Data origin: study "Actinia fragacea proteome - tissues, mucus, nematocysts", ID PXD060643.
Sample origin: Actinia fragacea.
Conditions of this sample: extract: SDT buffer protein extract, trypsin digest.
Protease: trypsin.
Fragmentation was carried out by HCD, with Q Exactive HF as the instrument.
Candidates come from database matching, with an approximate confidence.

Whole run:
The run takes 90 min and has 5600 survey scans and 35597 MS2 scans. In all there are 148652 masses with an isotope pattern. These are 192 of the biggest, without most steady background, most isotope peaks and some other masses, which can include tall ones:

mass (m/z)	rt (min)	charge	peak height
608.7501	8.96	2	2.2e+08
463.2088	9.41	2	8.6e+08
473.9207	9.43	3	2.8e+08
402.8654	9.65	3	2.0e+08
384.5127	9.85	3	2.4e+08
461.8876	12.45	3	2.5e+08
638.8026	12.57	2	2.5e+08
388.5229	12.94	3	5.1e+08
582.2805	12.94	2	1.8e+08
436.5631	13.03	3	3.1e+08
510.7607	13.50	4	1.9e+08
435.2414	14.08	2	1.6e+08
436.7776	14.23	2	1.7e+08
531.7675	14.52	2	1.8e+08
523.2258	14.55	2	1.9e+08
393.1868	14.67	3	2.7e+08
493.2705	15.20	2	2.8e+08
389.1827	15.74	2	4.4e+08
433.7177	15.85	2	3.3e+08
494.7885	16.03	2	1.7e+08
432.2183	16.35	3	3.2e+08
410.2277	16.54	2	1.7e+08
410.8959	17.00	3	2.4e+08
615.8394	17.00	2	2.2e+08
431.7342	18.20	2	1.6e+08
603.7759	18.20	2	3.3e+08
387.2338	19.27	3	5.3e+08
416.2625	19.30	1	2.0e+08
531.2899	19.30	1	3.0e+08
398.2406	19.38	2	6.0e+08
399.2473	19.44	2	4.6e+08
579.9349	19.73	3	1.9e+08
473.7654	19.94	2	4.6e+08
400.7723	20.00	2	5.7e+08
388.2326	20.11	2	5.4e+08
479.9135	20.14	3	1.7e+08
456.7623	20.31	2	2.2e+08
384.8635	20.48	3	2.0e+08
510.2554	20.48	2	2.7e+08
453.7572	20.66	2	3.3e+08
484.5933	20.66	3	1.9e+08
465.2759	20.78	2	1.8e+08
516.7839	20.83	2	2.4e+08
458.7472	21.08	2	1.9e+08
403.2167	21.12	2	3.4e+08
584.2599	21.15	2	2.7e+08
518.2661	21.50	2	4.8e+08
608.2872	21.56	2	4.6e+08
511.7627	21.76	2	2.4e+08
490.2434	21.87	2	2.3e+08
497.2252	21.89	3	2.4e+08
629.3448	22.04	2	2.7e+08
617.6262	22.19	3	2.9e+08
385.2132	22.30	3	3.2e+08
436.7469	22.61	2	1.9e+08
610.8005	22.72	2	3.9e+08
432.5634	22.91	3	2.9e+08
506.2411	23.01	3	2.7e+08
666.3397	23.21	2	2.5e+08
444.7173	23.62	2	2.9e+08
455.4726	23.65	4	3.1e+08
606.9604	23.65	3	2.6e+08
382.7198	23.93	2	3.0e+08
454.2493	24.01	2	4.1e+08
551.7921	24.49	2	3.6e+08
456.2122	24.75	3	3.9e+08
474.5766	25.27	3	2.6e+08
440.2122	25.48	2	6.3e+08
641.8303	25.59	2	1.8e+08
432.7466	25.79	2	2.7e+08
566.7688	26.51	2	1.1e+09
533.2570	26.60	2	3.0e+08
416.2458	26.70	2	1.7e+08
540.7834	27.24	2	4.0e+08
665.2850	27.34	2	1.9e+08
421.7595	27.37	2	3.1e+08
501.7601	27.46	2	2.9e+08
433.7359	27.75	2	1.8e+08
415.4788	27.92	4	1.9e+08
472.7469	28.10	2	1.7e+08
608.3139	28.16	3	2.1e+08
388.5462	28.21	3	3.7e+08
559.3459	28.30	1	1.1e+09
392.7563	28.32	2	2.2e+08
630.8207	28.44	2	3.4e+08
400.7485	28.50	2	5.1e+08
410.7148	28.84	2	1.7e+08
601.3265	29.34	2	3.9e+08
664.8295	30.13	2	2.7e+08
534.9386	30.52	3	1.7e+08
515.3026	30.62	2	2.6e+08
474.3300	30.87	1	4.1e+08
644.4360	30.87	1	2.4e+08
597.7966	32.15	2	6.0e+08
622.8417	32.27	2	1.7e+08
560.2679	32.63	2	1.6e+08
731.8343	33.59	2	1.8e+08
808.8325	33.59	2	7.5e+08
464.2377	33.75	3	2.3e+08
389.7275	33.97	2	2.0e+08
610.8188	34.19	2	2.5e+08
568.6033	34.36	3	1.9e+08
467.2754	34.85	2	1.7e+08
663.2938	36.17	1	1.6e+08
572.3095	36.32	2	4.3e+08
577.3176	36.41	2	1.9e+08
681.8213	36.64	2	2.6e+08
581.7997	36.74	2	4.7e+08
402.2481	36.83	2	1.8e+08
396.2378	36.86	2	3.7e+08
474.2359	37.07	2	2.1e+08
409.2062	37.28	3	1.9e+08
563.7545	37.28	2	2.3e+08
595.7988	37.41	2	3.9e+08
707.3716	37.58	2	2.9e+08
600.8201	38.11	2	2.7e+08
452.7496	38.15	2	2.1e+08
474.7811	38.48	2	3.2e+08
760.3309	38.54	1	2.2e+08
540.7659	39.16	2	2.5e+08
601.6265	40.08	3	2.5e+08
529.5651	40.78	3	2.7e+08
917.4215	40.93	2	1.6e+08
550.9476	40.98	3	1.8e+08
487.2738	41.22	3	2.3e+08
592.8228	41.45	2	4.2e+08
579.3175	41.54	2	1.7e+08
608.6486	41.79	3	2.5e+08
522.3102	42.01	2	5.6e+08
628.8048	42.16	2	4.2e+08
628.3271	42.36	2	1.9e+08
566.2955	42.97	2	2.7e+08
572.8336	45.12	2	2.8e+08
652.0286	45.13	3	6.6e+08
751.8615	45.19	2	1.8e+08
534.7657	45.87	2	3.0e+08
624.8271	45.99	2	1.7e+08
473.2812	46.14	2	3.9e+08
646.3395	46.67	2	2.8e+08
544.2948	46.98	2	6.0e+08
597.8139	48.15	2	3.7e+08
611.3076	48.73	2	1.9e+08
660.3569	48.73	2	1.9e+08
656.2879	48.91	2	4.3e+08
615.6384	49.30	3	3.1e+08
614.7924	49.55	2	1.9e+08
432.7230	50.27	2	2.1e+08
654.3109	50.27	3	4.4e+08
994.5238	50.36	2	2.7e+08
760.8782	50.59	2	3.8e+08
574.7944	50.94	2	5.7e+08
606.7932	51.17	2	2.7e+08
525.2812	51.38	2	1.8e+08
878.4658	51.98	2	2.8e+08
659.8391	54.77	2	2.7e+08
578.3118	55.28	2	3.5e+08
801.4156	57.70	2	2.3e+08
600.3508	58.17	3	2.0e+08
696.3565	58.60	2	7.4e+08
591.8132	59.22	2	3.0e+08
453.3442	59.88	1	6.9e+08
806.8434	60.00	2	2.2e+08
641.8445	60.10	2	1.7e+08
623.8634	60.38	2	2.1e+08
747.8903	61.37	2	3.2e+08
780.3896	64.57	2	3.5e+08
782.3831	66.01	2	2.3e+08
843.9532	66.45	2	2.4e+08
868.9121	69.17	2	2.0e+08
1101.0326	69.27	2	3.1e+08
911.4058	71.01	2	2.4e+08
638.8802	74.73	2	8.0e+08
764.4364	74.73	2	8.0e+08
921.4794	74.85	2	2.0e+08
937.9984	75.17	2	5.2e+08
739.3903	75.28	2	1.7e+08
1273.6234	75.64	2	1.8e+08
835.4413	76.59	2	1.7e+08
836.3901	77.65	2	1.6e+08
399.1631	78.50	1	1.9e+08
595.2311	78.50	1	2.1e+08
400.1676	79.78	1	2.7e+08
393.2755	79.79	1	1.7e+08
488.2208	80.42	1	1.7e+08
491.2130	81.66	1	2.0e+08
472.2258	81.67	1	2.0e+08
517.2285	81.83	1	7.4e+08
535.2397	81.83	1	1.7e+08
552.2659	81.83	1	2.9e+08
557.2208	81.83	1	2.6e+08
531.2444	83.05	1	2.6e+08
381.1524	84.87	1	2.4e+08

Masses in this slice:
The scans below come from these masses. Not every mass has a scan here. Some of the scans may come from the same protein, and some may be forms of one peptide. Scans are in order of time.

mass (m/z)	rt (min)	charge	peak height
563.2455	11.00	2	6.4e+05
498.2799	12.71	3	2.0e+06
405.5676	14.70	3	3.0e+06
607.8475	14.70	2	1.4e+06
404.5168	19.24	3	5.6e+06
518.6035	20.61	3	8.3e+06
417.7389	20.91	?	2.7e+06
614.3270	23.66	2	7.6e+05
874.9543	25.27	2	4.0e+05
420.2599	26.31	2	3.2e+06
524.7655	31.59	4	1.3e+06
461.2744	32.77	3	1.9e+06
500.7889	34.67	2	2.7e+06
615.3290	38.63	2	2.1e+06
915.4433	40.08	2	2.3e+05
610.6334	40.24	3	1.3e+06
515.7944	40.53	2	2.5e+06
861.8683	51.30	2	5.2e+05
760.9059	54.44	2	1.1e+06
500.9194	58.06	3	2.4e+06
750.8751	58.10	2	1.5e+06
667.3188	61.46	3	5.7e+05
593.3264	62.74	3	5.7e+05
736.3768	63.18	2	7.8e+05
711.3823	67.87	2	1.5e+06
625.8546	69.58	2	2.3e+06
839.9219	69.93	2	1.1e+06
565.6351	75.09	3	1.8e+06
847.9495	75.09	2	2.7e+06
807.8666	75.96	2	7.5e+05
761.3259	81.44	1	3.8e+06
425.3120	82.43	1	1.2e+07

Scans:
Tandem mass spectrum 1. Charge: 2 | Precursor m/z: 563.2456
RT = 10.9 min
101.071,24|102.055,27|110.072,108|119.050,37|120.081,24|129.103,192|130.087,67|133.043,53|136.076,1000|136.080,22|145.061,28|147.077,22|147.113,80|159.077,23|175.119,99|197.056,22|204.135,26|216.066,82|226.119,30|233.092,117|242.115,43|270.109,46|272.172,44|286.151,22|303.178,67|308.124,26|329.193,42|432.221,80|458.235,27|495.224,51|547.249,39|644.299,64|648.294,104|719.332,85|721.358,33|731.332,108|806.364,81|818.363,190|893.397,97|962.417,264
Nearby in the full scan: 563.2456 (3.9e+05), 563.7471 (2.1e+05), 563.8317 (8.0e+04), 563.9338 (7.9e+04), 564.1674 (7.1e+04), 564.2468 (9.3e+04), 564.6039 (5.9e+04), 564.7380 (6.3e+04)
Fragment ions:
y1 175.12
y2 272.17
y3 329.19
y4 458.24
y6 644.30
y7 731.33
y8 818.36
b2 145.06
b3 308.12
imm. E 102.06
imm. Y 136.08
Proposed sequence: SGYSSGEEGPR
Conf.: 99%
Alternatives: none close
Source protein: Lipoxygenase homology domain-containing protein 1-like (LOC116308302, A0A6P8J4E4, Actinia tenebrosa)

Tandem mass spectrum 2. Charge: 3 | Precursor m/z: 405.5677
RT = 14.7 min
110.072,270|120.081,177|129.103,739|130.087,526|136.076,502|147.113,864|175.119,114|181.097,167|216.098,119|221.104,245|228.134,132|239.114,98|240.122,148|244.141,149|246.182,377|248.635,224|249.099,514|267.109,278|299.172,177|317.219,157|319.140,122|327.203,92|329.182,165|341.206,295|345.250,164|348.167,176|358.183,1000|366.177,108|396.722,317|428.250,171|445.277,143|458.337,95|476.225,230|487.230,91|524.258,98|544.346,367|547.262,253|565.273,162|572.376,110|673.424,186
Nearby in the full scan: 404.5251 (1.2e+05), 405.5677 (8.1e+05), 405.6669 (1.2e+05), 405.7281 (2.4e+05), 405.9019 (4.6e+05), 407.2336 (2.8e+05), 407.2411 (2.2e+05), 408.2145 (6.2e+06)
Fragment ions:
y1 147.11
y2 246.18
y3 345.25
y4 458.34
y5 572.38
y6 673.42
b2 244.14
b3 358.18
y1-H2O 129.10
y1-NH3 130.09
b5-H2O 524.26
int. NLV 327.20
int. TNL 329.18
int. TNLV 428.25
Proposed sequence: SRNPSTNLVVK
Conf.: 99%
Alternatives: none close
Source protein: Poly(RC)-binding protein 3-like (LOC116296707, A0A6P8HW35, Actinia tenebrosa)

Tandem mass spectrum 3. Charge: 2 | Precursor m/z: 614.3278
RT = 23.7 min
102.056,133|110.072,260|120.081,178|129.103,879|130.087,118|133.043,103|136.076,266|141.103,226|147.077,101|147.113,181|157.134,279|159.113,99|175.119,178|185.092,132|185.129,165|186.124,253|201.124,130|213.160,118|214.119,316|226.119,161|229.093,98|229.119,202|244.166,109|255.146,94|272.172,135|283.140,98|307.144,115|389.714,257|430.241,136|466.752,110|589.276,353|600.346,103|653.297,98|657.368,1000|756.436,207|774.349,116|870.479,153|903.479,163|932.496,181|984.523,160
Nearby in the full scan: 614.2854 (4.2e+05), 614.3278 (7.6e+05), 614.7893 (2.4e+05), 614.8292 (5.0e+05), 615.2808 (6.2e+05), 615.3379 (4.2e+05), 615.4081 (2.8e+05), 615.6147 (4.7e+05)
Fragment ions:
y1 175.12
y2 272.17
y4 430.24
y6 600.35
y7 657.37
y8 756.44
y9 870.48
y10 984.52
y2-NH3 255.15
b3-H2O 226.12
int. VGG 214.12
Proposed sequence: GSVNNVGGIASPR
Conf.: 99%
Alternatives: none close
Source protein: CAP-Gly domain-containing linker protein 1-like (LOC116296118, A0A6P8I5A1, Actinia tenebrosa)

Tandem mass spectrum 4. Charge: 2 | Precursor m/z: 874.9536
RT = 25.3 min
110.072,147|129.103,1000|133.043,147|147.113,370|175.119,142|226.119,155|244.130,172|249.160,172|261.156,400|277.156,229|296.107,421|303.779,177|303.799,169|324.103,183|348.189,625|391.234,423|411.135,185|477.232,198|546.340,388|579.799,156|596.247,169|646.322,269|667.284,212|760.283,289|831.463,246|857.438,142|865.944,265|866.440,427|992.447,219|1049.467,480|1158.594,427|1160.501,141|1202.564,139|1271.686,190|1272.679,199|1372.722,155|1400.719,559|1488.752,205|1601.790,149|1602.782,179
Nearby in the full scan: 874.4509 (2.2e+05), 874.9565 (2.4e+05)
Fragment ions:
y1 147.11
y2 261.16
y3 348.19
y4 477.23
y11 1202.56
b2 277.16
b4 546.34
b10 1158.59
b10++ 579.80
b11 1271.69
b12 1400.72
b14 1601.79
y1-H2O 129.10
y2-NH3 244.13
a2 249.16
a12 1372.72
p-NH3++ 865.94
p-NH3++ isotope 866.44
b11 isotope 1272.68
b14 isotope 1602.78
Proposed sequence: IYLRPSQGNELESNK as its M+1 isotope
Conf.: 99%
Alternatives: none close
Source protein: Lipoxygenase homology domain-containing protein 1-like (LOC116308302, A0A6P8J4E4, Actinia tenebrosa)

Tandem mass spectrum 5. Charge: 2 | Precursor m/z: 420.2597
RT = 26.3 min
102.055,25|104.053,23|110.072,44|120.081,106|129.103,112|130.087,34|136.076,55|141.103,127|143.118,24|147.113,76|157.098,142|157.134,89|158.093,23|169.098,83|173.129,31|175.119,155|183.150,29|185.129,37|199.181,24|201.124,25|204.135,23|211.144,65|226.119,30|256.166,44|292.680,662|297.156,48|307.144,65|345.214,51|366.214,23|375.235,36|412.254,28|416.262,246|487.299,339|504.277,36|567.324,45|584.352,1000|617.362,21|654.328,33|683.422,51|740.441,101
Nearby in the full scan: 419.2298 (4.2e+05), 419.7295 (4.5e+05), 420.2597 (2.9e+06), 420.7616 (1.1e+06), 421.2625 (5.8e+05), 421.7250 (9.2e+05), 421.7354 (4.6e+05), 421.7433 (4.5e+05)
Fragment ions:
y1 175.12
y4 416.26
y5 487.30
y6 584.35
y6++ 292.68
y7 683.42
y8 740.44
b2 157.10
b3 256.17
y1-NH3 158.09
y6-NH3 567.32
a2 129.10
int. PA-CO 141.10
int. AL-CO 157.13
int. PA 169.10
int. AL 185.13
int. PAG 226.12
int. PAGA 297.16
Proposed sequence: VGVPAGALR
Conf.: 99%
Alternatives: none close
Source protein: WASH complex subunit 3 (LOC116289932, A0A6P8H8G9, Actinia tenebrosa)

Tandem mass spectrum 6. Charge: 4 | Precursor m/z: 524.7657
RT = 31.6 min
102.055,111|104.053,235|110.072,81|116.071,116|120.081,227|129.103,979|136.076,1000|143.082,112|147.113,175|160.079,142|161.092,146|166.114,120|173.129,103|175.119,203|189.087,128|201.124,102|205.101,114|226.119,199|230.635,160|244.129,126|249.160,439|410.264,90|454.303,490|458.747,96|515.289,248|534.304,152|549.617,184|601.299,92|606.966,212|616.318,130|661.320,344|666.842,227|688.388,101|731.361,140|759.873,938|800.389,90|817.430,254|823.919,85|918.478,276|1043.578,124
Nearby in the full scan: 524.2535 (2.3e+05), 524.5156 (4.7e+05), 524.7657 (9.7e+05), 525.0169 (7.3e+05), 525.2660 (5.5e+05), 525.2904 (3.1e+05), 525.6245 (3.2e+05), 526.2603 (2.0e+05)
Fragment ions:
y1 175.12
y2++ 166.11
y3++ 230.64
y7++ 458.75
y8++ 515.29
y10++ 616.32
y11++ 666.84
y12++ 731.36
y13++ 759.87
y14++ 823.92
y14+++ 549.62
y16+++ 606.97
y17+++ 661.32
y6-NH3 800.39
a2 249.16
int. TS-CO 161.09
int. TS 189.09
int. DK 244.13
imm. E 102.06
imm. Y 136.08
Proposed sequence: LYGDKGETSDIVLEDERR as its M+1 isotope
Conf.: 99%
Alternatives: none close
Source protein: Lipoxygenase homology domain-containing protein 1-like (LOC116308302, A0A6P8J4E4, Actinia tenebrosa)

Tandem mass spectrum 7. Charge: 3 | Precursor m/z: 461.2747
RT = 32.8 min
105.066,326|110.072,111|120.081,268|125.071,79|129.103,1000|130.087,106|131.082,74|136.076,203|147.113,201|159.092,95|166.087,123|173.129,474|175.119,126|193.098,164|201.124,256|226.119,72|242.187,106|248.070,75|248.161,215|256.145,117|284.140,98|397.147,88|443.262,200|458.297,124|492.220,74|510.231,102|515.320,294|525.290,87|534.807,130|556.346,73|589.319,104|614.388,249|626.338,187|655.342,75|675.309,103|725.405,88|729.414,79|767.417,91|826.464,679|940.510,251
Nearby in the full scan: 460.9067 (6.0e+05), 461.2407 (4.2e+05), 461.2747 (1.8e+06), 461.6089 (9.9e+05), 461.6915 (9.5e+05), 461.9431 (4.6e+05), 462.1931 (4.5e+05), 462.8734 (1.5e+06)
Fragment ions:
y1 147.11
y2 248.16
y4 458.30
y5 515.32
y6 614.39
y7 729.41
y8 826.46
y9 940.51
y10++ 534.81
b2 201.12
b5 556.35
y1-H2O 129.10
y1-NH3 130.09
a2 173.13
int. LK 242.19
int. SLKN 443.26
Proposed sequence: ISLKNPDVGPITK
Conf.: 99%
Alternatives: none close
Source protein: Lipoxygenase homology domain-containing protein 1-like (LOC116308302, A0A6P8J4E4, Actinia tenebrosa)

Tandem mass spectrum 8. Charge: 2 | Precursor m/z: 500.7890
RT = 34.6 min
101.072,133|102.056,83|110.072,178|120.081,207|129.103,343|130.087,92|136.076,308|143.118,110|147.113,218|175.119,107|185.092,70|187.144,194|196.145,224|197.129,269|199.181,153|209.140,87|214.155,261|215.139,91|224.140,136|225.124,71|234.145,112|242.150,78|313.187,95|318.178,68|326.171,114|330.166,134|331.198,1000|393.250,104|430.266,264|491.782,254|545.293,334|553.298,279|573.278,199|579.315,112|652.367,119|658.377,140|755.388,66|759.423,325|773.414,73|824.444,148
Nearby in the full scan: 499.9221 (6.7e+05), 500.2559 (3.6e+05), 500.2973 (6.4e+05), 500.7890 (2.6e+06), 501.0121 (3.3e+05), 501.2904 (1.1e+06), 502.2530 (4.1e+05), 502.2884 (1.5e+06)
Fragment ions:
y1 147.11
y2 234.15
y3 331.20
y4 430.27
y5 545.29
y6 658.38
y7 759.42
b2 242.15
y1-H2O 129.10
y1-NH3 130.09
y3-H2O 313.19
b2-H2O 224.14
b2-NH3 225.12
b3-NH3 326.17
b5-H2O 553.30
b6-H2O 652.37
a1 101.07
a2 214.16
p-H2O++ 491.78
int. PS 185.09
int. LT-CO 187.14
int. VP 197.13
int. LT 215.14
int. TID 330.17
Proposed sequence: QLTIDVPSK
Conf.: 99%
Alternatives: none close
Source protein: Lipoxygenase homology domain-containing protein 1-like (LOC116308302, A0A6P8J4E4, Actinia tenebrosa)

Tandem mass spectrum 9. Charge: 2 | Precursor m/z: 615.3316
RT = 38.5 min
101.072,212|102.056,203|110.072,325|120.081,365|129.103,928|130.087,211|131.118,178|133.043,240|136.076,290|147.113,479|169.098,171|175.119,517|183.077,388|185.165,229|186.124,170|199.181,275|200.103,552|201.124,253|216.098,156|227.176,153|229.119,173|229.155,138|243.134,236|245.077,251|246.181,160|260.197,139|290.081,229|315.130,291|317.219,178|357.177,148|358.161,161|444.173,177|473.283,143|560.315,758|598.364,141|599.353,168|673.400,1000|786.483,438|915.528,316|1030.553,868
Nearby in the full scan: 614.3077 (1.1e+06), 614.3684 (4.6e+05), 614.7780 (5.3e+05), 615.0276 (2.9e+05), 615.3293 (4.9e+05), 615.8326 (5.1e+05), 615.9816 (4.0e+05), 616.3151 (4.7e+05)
Fragment ions:
y1 175.12
y4 473.28
y5 560.32
y6 673.40
y7 786.48
y8 915.53
y9 1030.55
b2 200.10
b3 315.13
b4 444.17
b2-NH3 183.08
int. II-CO 199.18
int. IS 201.12
int. II 227.18
int. EI 243.13
int. DE 245.08
int. DEI 358.16
imm. Q 101.07
imm. E 102.06
Proposed sequence: AQDEIISLNAR
Conf.: 99%
Alternatives: none close
Source protein: CAP-Gly domain-containing linker protein 1-like (LOC116296118, A0A6P8I5A1, Actinia tenebrosa)

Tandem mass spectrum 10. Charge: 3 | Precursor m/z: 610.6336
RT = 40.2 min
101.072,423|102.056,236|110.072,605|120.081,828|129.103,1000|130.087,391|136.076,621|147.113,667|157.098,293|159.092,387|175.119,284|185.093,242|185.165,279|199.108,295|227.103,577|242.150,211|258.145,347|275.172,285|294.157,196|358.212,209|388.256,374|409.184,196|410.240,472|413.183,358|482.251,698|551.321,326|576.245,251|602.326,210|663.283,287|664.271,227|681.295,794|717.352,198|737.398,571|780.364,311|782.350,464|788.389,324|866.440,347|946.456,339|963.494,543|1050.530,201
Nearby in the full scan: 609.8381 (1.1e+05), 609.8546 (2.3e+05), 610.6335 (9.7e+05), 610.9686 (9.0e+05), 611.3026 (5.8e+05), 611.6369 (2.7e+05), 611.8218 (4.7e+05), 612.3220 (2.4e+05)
Fragment ions:
y1 147.11
y2 275.17
y3 388.26
y4 551.32
y5 737.40
y6 866.44
y7 963.49
y7++ 482.25
y8 1050.53
b2 157.10
b3 294.16
b4 409.18
b7 681.30
b8 780.36
y1-NH3 130.09
y2-NH3 258.15
b7-H2O 663.28
b7-NH3 664.27
a2 129.10
int. SP 185.09
int. PE-CO 199.11
int. PE 227.10
int. LQ 242.15
int. PEW 413.18
int. PEWY 576.25
imm. Q 101.07
imm. E 102.06
imm. H 110.07
imm. Y 136.08
imm. W 159.09
Proposed sequence: VGHDNTGVSPEWYLQK
Conf.: 99%
Alternatives: none close
Source protein: Lipoxygenase homology domain-containing protein 1-like (LOC116308302, A0A6P8J4E4, Actinia tenebrosa)

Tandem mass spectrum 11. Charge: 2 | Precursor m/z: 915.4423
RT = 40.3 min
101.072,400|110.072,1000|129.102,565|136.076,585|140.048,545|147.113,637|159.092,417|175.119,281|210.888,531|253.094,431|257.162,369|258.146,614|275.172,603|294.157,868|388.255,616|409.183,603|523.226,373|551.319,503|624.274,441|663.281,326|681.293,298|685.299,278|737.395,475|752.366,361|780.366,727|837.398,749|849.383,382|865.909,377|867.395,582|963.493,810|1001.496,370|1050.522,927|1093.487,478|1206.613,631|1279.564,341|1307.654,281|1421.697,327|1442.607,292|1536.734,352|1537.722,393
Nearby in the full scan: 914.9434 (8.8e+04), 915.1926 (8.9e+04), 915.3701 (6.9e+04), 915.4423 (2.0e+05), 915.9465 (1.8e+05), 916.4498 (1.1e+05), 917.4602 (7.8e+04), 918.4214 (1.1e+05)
The same neutral mass as scan 10, in a different charge state and at about the same time. Shared peaks include that scan's b8, y1, y2, y3, y4, y5, y7 and y8.
Fragment ions:
y1 147.11
y2 275.17
y3 388.26
y4 551.32
y5 737.40
y7 963.49
y8 1050.52
y10 1206.61
y11 1307.65
y12 1421.70
y13 1536.73
y14++ 837.40
y15++ 865.91
b3 294.16
b4 409.18
b5 523.23
b6 624.27
b7 681.29
b8 780.37
b9 867.40
b11 1093.49
b12 1279.56
y2-H2O 257.16
y2-NH3 258.15
b7-H2O 663.28
b9-H2O 849.38
b14-H2O 1537.72
a2 129.10
a8 752.37
int. HD 253.09
imm. Q 101.07
imm. H 110.07
imm. Y 136.08
imm. W 159.09
Proposed sequence: VGHDNTGVSPEWYLQK
Conf.: 90%
Alternatives: none close
Source protein: Lipoxygenase homology domain-containing protein 1-like (LOC116308302, A0A6P8J4E4, Actinia tenebrosa)

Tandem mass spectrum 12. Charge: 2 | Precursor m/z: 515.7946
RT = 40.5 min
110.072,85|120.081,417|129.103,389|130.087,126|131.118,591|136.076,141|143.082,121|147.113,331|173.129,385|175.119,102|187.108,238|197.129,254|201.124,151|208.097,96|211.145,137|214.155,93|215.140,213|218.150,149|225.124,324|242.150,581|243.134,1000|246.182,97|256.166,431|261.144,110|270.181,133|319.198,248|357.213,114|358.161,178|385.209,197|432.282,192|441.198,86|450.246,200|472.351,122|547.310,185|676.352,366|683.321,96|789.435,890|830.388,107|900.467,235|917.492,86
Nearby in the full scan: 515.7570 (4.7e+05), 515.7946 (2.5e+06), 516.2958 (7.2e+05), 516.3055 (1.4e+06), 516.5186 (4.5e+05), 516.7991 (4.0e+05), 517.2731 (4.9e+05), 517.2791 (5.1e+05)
Fragment ions:
y1 147.11
y2 218.15
y3 319.20
y4 432.28
y5 547.31
y6 676.35
y7 789.44
y8 917.49
b2 242.15
y1-H2O 129.10
y1-NH3 130.09
y2-NH3 201.12
y8-NH3 900.47
y8-H2O++ 450.25
b2-NH3 225.12
a2 214.16
int. LT-H2O 197.13
int. LT 215.14
int. IE 243.13
int. IED 358.16
Proposed sequence: LQIEDLTAK
Conf.: 99%
Alternatives: none close
Source protein: CAP-Gly domain-containing linker protein 1-like (LOC116296118, A0A6P8I5A1, Actinia tenebrosa)

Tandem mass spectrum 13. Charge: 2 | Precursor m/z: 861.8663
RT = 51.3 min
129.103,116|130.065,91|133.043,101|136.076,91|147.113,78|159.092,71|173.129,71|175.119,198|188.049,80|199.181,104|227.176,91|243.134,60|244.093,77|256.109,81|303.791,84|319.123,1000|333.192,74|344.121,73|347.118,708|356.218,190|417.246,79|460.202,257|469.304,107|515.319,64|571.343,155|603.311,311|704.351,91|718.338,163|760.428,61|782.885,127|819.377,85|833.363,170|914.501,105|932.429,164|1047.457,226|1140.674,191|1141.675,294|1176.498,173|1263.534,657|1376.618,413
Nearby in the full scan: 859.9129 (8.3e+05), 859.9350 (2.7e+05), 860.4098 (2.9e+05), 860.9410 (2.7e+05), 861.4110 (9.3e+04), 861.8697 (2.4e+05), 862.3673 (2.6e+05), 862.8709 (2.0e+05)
Fragment ions:
y1 175.12
y3 417.25
y5 603.31
y6 718.34
y7 833.36
y8 932.43
y9 1047.46
y10 1176.50
y11 1263.53
y12 1376.62
b2 347.12
b3 460.20
a1 133.04
a2 319.12
int. VE[Methyl] 243.13
imm. W 159.09
Proposed sequence: C[Carbamidomethyl]WLSEDVDDGEVE[Methyl]R
Conf.: 85%
Alternatives: none close
Source protein: Lipoxygenase homology domain-containing protein 1-like (LOC116308302, A0A6P8J4E4, Actinia tenebrosa)

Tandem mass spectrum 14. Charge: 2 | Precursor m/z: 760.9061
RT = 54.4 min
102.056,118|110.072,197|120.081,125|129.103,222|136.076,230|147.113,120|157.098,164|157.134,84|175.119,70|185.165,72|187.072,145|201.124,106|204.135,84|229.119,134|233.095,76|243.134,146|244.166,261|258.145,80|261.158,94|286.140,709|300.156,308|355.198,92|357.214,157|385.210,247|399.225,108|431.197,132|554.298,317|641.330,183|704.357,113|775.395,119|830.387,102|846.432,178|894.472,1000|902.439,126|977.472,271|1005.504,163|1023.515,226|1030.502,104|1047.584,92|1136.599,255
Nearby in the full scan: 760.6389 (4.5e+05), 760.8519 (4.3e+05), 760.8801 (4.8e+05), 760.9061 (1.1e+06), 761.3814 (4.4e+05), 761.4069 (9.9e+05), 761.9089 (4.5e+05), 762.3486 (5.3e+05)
Fragment ions: none made
Proposed sequence: unassigned

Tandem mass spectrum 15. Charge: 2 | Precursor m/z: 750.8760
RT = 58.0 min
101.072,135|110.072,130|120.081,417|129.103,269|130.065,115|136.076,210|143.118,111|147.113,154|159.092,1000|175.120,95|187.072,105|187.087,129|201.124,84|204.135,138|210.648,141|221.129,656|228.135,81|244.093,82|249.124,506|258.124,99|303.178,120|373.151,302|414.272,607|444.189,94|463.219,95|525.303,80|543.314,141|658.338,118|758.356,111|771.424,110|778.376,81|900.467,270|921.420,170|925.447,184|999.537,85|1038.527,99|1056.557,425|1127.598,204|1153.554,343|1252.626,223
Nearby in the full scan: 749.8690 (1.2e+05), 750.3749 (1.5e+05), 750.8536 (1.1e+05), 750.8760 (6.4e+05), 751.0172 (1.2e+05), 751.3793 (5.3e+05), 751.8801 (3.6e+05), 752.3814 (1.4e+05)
Fragment ions:
y1 147.11
y2 204.14
y4 414.27
y5 543.31
y6 658.34
y7 771.42
y8 900.47
y9 999.54
y10 1056.56
y11 1127.60
b2 187.07
b3 373.15
b4 444.19
y1-H2O 129.10
y5-H2O 525.30
int. AGV 228.14
int. WA 258.12
imm. W 159.09
Proposed sequence: GEWAGVELDEPLGK as its M+1 isotope
Conf.: 99%
Alternatives: none close
Source protein: CAP-Gly domain-containing linker protein 1-like (LOC116296118, A0A6P8I5A1, Actinia tenebrosa)

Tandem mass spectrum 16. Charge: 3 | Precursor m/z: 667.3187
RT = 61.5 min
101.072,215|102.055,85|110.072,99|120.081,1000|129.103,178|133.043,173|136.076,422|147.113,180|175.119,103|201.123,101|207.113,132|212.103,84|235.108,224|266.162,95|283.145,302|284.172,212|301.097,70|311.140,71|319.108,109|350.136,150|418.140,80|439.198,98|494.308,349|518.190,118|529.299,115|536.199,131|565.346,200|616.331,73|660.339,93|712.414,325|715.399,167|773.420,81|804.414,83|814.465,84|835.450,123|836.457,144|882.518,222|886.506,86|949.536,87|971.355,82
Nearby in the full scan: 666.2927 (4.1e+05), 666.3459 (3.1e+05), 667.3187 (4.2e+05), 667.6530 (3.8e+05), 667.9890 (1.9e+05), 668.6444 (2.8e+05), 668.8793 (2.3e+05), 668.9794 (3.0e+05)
Fragment ions:
y1 147.11
y2 284.17
y4 494.31
y5 565.35
y6 712.41
y8 882.52
b2 311.14
b3 439.20
b7 971.36
y1-H2O 129.10
y2-H2O 266.16
a2 283.15
int. QC[Carbamidomethyl]E 418.14
imm. Q 101.07
imm. E 102.06
imm. H 110.07
imm. F 120.08
imm. C(cam) 133.04
imm. Y 136.08
Proposed sequence: YFQC[Carbamidomethyl]EQDFGLFAPIHK
Conf.: 99%
Alternatives: none close
Source protein: CAP-Gly domain-containing linker protein 1-like (LOC116296118, A0A6P8I5A1, Actinia tenebrosa)

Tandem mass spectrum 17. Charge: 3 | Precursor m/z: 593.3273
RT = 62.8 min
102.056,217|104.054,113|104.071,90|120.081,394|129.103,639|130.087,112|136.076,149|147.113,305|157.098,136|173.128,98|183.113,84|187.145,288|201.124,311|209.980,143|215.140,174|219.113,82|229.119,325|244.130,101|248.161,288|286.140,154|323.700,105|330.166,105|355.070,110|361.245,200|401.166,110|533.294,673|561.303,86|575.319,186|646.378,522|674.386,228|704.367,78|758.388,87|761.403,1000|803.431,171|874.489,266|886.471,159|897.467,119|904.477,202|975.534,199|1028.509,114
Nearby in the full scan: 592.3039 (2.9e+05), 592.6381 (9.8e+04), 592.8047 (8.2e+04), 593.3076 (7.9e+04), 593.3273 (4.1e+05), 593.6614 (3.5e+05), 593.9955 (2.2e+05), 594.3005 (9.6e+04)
Fragment ions:
y1 147.11
y2 248.16
y3 361.25
y5 533.29
y6 646.38
y7 761.40
y8 874.49
y9 975.53
b2 229.12
b5 575.32
b6 674.39
b7 803.43
b8 904.48
y1-H2O 129.10
y1-NH3 130.09
b4-NH3++ 244.13
b8-H2O 886.47
a2 201.12
int. TL-CO 187.15
int. TL 215.14
int. FA 219.11
int. DIG 286.14
int. VET 330.17
int. DIGD 401.17
imm. E 102.06
imm. F 120.08
Proposed sequence: IDKFAVETLDIGDLTK
Conf.: 99%
Alternatives: none close
Source protein: Lipoxygenase homology domain-containing protein 1-like (LOC116308302, A0A6P8J4E4, Actinia tenebrosa)

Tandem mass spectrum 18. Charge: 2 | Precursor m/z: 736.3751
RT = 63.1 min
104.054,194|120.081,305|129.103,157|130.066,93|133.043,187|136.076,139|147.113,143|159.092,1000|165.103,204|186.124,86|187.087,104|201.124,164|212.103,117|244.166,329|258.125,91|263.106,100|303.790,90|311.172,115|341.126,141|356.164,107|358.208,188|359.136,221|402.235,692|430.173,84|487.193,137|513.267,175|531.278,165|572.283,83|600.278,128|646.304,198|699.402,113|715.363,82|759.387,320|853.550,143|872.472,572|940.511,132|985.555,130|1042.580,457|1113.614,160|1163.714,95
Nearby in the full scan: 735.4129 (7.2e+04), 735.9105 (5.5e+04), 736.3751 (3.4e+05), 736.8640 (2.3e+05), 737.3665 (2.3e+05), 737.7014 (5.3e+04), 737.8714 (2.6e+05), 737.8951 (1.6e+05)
Fragment ions:
y1 147.11
y4 402.24
y5 531.28
y6 646.30
y7 759.39
y8 872.47
y9 985.56
y10 1042.58
y11 1113.61
b3 359.14
b4 430.17
b5 487.19
b6 600.28
y1-H2O 129.10
y2-H2O 186.12
y5-H2O 513.27
b3-H2O 341.13
a6 572.28
int. WA 258.13
imm. W 159.09
Proposed sequence: GDWAGIILDEPTGK
Conf.: 99%
Alternatives: none close
Source protein: CAP-Gly domain-containing linker protein 1-like (LOC116296118, A0A6P8I5A1, Actinia tenebrosa)

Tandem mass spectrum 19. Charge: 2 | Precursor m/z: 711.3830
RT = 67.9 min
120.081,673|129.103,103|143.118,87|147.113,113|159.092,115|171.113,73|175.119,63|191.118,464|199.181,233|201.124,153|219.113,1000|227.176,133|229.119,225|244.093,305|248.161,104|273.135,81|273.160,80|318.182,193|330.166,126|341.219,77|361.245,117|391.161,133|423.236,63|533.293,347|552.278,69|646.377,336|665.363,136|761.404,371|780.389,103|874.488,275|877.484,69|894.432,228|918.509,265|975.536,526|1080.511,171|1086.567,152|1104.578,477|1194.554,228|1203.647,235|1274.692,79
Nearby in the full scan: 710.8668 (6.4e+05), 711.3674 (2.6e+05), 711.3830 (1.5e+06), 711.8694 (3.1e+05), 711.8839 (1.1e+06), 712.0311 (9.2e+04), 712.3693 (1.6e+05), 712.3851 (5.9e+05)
Against scan 17, this peptide measures about 356.21 Da lighter. Recurring here: scan 17's y1, y2, y3, y5, y6, y7, y8 and y9. Moved by the same mass: that scan's b5 to 219.11 (b2 here), b6 to 318.18 (b3 here).
Fragment ions:
y1 147.11
y2 248.16
y3 361.25
y5 533.29
y6 646.38
y7 761.40
y8 874.49
y9 975.54
y10 1104.58
y11 1203.65
y12 1274.69
b2 219.11
b3 318.18
y1-H2O 129.10
y10-H2O 1086.57
a2 191.12
int. AV-CO 143.12
int. AV 171.11
int. VE-CO 201.12
int. VE 229.12
int. VET 330.17
imm. F 120.08
Proposed sequence: FAVETLDIGDLTK
Conf.: 99%
Alternatives: none close
Source protein: Lipoxygenase homology domain-containing protein 1-like (LOC116308302, A0A6P8J4E4, Actinia tenebrosa)

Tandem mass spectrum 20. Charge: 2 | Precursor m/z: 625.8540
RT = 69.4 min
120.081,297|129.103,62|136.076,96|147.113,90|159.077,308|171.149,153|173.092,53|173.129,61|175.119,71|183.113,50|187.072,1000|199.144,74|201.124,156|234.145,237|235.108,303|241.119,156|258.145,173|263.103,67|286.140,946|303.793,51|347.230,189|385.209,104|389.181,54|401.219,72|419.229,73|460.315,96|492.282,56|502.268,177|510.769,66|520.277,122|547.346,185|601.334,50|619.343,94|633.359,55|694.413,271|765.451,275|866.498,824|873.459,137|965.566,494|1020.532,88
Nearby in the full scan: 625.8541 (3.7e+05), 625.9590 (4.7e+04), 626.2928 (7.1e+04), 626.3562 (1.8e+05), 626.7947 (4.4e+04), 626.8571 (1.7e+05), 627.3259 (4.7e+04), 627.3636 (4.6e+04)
Fragment ions:
y1 147.11
y2 234.15
y3 347.23
y4 460.32
y5 547.35
y6 694.41
y7 765.45
y8 866.50
y9 965.57
b2 187.07
b3 286.14
b4 385.21
y1-H2O 129.10
a2 159.08
a3 258.15
int. VV-CO 171.15
int. TA 173.09
int. VT-CO 173.13
int. VT-H2O 183.11
int. VV 199.14
int. VT 201.12
int. FS 235.11
int. VTAF 419.23
imm. F 120.08
Proposed sequence: DAVVTAFSLISK
Conf.: 99%
Alternatives: none close
Source protein: Poly(RC)-binding protein 3-like (LOC116296707, A0A6P8HW35, Actinia tenebrosa)

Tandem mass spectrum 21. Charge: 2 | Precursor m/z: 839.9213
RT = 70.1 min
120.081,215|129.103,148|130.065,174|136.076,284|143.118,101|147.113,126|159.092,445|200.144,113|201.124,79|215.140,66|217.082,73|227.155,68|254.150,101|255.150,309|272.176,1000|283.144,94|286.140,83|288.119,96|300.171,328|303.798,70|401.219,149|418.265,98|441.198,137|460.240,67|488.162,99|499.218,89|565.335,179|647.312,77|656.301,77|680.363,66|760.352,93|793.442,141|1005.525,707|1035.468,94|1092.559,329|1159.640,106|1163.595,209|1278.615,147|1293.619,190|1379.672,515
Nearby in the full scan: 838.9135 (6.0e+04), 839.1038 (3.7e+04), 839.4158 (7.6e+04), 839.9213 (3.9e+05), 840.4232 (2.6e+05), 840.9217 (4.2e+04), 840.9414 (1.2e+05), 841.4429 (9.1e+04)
Fragment ions:
y1 147.11
y4 418.27
y5 565.34
y6 680.36
y7 793.44
y9 1005.53
y10 1092.56
y11 1163.60
y12 1278.62
y13 1379.67
b2 300.17
b3 401.22
y1-H2O 129.10
b6-H2O 656.30
a2 272.18
int. LT 215.14
int. TD 217.08
int. TDA 288.12
int. PDLD 441.20
imm. F 120.08
imm. W 159.09
Proposed sequence: WLTDASPDLDFTAVK
Conf.: 99%
Alternatives: none close
Source protein: Lipoxygenase homology domain-containing protein 1-like (LOC116308302, A0A6P8J4E4, Actinia tenebrosa)

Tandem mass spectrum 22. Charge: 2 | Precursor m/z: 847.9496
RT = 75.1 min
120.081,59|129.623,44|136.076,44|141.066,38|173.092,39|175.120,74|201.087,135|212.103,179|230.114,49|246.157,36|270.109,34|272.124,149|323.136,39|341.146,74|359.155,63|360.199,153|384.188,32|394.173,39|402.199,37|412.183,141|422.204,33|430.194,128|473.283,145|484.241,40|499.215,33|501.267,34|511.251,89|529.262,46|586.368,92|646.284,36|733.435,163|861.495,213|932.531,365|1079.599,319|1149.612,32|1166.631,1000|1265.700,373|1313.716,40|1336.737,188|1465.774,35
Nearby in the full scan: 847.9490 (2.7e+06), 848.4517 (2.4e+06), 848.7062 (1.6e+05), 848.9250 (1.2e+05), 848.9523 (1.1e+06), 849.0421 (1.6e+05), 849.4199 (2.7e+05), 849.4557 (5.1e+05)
Fragment ions:
y1 175.12
y2 246.16
y3 360.20
y4 473.28
y5 586.37
y6 733.44
y7 861.50
y8 932.53
y9 1079.60
y10 1166.63
y11 1265.70
y12 1336.74
y13 1465.77
b3 230.11
b4 359.16
b5 430.19
b6 529.26
y10-NH3 1149.61
b2-H2O 141.07
b3-H2O 212.10
b4-H2O 341.15
b5-H2O 412.18
b6-H2O 511.25
a5 402.20
a6 501.27
int. TA 173.09
int. AE 201.09
int. AEA 272.12
imm. F 120.08
Proposed sequence: GTAEAVSFAQFLINAR
Conf.: 99%
Alternatives: none close
Source protein: Poly(RC)-binding protein 3-like (LOC116296707, A0A6P8HW35, Actinia tenebrosa)

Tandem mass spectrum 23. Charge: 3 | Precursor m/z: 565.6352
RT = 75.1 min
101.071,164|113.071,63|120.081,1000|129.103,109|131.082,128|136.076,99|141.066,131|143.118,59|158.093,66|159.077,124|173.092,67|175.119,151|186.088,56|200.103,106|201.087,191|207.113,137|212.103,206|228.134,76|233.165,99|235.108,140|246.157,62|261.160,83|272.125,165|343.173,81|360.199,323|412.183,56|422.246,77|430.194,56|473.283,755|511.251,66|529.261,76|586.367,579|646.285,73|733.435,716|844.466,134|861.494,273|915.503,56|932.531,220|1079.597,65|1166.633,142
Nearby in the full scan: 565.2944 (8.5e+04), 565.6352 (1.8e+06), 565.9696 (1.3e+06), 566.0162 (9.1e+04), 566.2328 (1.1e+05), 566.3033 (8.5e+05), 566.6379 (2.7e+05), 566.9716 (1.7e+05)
The same neutral mass as scan 22, in a different charge state and at about the same time. The peaks in common include that scan's y3, y4, y5, y6, y7, y8, y9 and y10.
Fragment ions:
y1 175.12
y2 246.16
y3 360.20
y4 473.28
y5 586.37
y6 733.44
y7 861.49
y8 932.53
y9 1079.60
y10 1166.63
b2 159.08
b5 430.19
b6 529.26
y1-NH3 158.09
y3-NH3 343.17
y7-NH3 844.47
y8-NH3 915.50
b2-H2O 141.07
b3-H2O 212.10
b5-H2O 412.18
b6-H2O 511.25
a2 131.08
int. TA 173.09
int. NA 186.09
int. AQ 200.10
int. AE 201.09
int. SF-CO 207.11
int. IN 228.13
int. FL-CO 233.17
int. SF 235.11
int. FL 261.16
int. AEA 272.13
imm. Q 101.07
imm. F 120.08
Proposed sequence: GTAEAVSFAQFLINAR
Conf.: 99%
Alternatives: none close
Source protein: Poly(RC)-binding protein 3-like (LOC116296707, A0A6P8HW35, Actinia tenebrosa)

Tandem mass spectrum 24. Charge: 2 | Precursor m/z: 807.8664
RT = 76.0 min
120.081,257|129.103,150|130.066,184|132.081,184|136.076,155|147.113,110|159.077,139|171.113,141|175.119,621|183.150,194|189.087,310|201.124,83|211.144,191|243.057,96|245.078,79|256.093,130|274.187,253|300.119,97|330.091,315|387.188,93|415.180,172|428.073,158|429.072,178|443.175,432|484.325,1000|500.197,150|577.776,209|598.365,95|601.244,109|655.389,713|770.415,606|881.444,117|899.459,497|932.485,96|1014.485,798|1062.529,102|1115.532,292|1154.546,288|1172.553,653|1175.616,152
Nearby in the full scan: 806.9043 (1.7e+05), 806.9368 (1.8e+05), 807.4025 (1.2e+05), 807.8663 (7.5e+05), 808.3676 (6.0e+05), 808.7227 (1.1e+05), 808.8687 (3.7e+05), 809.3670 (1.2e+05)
Fragment ions:
y1 175.12
y2 274.19
y4 484.33
y5 598.37
y6 655.39
y7 770.42
y8 899.46
y9 1014.49
y10 1115.53
y11 1172.55
b2 330.09
b3 443.18
b4 500.20
b5 601.24
y8-H2O 881.44
y11-H2O 1154.55
y11-H2O++ 577.78
a3 415.18
int. GT 159.08
int. LG 171.11
int. PL-CO 183.15
int. PL 211.14
int. DE 245.08
int. LGTD 387.19
Proposed sequence: C[Pyro-carbamidomethyl]WLGTDEDGNPLVR
Conf.: 75%
Alternatives: none close
Source protein: Lipoxygenase homology domain-containing protein 1-like (LOC116308302, A0A6P8J4E4, Actinia tenebrosa), if the peptide is right

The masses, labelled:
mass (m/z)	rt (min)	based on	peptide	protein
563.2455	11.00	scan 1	SGYSSGEEGPR	Lipoxygenase homology domain-containing protein 1-like (A0A6P8J4E4)
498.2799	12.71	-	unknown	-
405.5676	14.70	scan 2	SRNPSTNLVVK	Poly(RC)-binding protein 3-like (A0A6P8HW35)
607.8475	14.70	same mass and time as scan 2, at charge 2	SRNPSTNLVVK	Poly(RC)-binding protein 3-like (A0A6P8HW35)
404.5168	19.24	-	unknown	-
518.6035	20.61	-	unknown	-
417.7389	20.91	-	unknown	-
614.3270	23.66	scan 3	GSVNNVGGIASPR	CAP-Gly domain-containing linker protein 1-like (A0A6P8I5A1)
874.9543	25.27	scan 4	IYLRPSQGNELESNK as its M+1 isotope	Lipoxygenase homology domain-containing protein 1-like (A0A6P8J4E4)
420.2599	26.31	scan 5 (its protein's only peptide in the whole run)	VGVPAGALR	WASH complex subunit 3 (A0A6P8H8G9) (rests on one peptide)
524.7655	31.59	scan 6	LYGDKGETSDIVLEDERR as its M+1 isotope	Lipoxygenase homology domain-containing protein 1-like (A0A6P8J4E4)
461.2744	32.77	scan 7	ISLKNPDVGPITK	Lipoxygenase homology domain-containing protein 1-like (A0A6P8J4E4)
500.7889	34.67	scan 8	QLTIDVPSK	Lipoxygenase homology domain-containing protein 1-like (A0A6P8J4E4)
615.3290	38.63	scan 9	AQDEIISLNAR	CAP-Gly domain-containing linker protein 1-like (A0A6P8I5A1)
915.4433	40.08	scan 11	VGHDNTGVSPEWYLQK	Lipoxygenase homology domain-containing protein 1-like (A0A6P8J4E4)
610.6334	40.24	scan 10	VGHDNTGVSPEWYLQK	Lipoxygenase homology domain-containing protein 1-like (A0A6P8J4E4)
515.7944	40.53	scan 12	LQIEDLTAK	CAP-Gly domain-containing linker protein 1-like (A0A6P8I5A1)
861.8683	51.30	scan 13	C[Carbamidomethyl]WLSEDVDDGEVE[Methyl]R	Lipoxygenase homology domain-containing protein 1-like (A0A6P8J4E4)
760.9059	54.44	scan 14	unknown	-
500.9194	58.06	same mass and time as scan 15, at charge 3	GEWAGVELDEPLGK as its M+1 isotope	CAP-Gly domain-containing linker protein 1-like (A0A6P8I5A1)
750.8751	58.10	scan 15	GEWAGVELDEPLGK as its M+1 isotope	CAP-Gly domain-containing linker protein 1-like (A0A6P8I5A1)
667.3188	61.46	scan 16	YFQC[Carbamidomethyl]EQDFGLFAPIHK	CAP-Gly domain-containing linker protein 1-like (A0A6P8I5A1)
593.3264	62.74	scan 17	IDKFAVETLDIGDLTK	Lipoxygenase homology domain-containing protein 1-like (A0A6P8J4E4)
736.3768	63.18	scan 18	GDWAGIILDEPTGK	CAP-Gly domain-containing linker protein 1-like (A0A6P8I5A1)
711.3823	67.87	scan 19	FAVETLDIGDLTK	Lipoxygenase homology domain-containing protein 1-like (A0A6P8J4E4)
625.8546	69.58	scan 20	DAVVTAFSLISK	Poly(RC)-binding protein 3-like (A0A6P8HW35)
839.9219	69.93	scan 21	WLTDASPDLDFTAVK	Lipoxygenase homology domain-containing protein 1-like (A0A6P8J4E4)
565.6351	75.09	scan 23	GTAEAVSFAQFLINAR	Poly(RC)-binding protein 3-like (A0A6P8HW35)
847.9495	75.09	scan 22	GTAEAVSFAQFLINAR	Poly(RC)-binding protein 3-like (A0A6P8HW35)
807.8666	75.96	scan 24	C[Pyro-carbamidomethyl]WLGTDEDGNPLVR (uncertain)	Lipoxygenase homology domain-containing protein 1-like (A0A6P8J4E4), if the peptide is right
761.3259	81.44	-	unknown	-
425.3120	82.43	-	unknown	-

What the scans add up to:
- Scans 1, 4, 6, 7, 8, 10, 11, 13, 17, 19 and 21: 10 peptides of Lipoxygenase homology domain-containing protein 1-like (LOC116308302, A0A6P8J4E4, Actinia tenebrosa). These scans cover residues 130-140, 732-746, 797-810, 993-1008, 1026-1034, 1243-1258, 1402-1416, 1476-1488 and 1575-1592 of its 2472 residues. Scan 24 may belong here too.
- Scans 2, 20, 22 and 23: 3 peptides of Poly(RC)-binding protein 3-like (LOC116296707, A0A6P8HW35, Actinia tenebrosa). These scans cover residues 104-114, 163-174 and 394-409 of its 436 residues.
- Scans 3, 9, 12, 15, 16 and 18: 6 peptides of CAP-Gly domain-containing linker protein 1-like (LOC116296118, A0A6P8I5A1, Actinia tenebrosa). These scans cover residues 72-84, 182-195, 267-280, 290-305, 652-660 and 1212-1222 of its 1427 residues.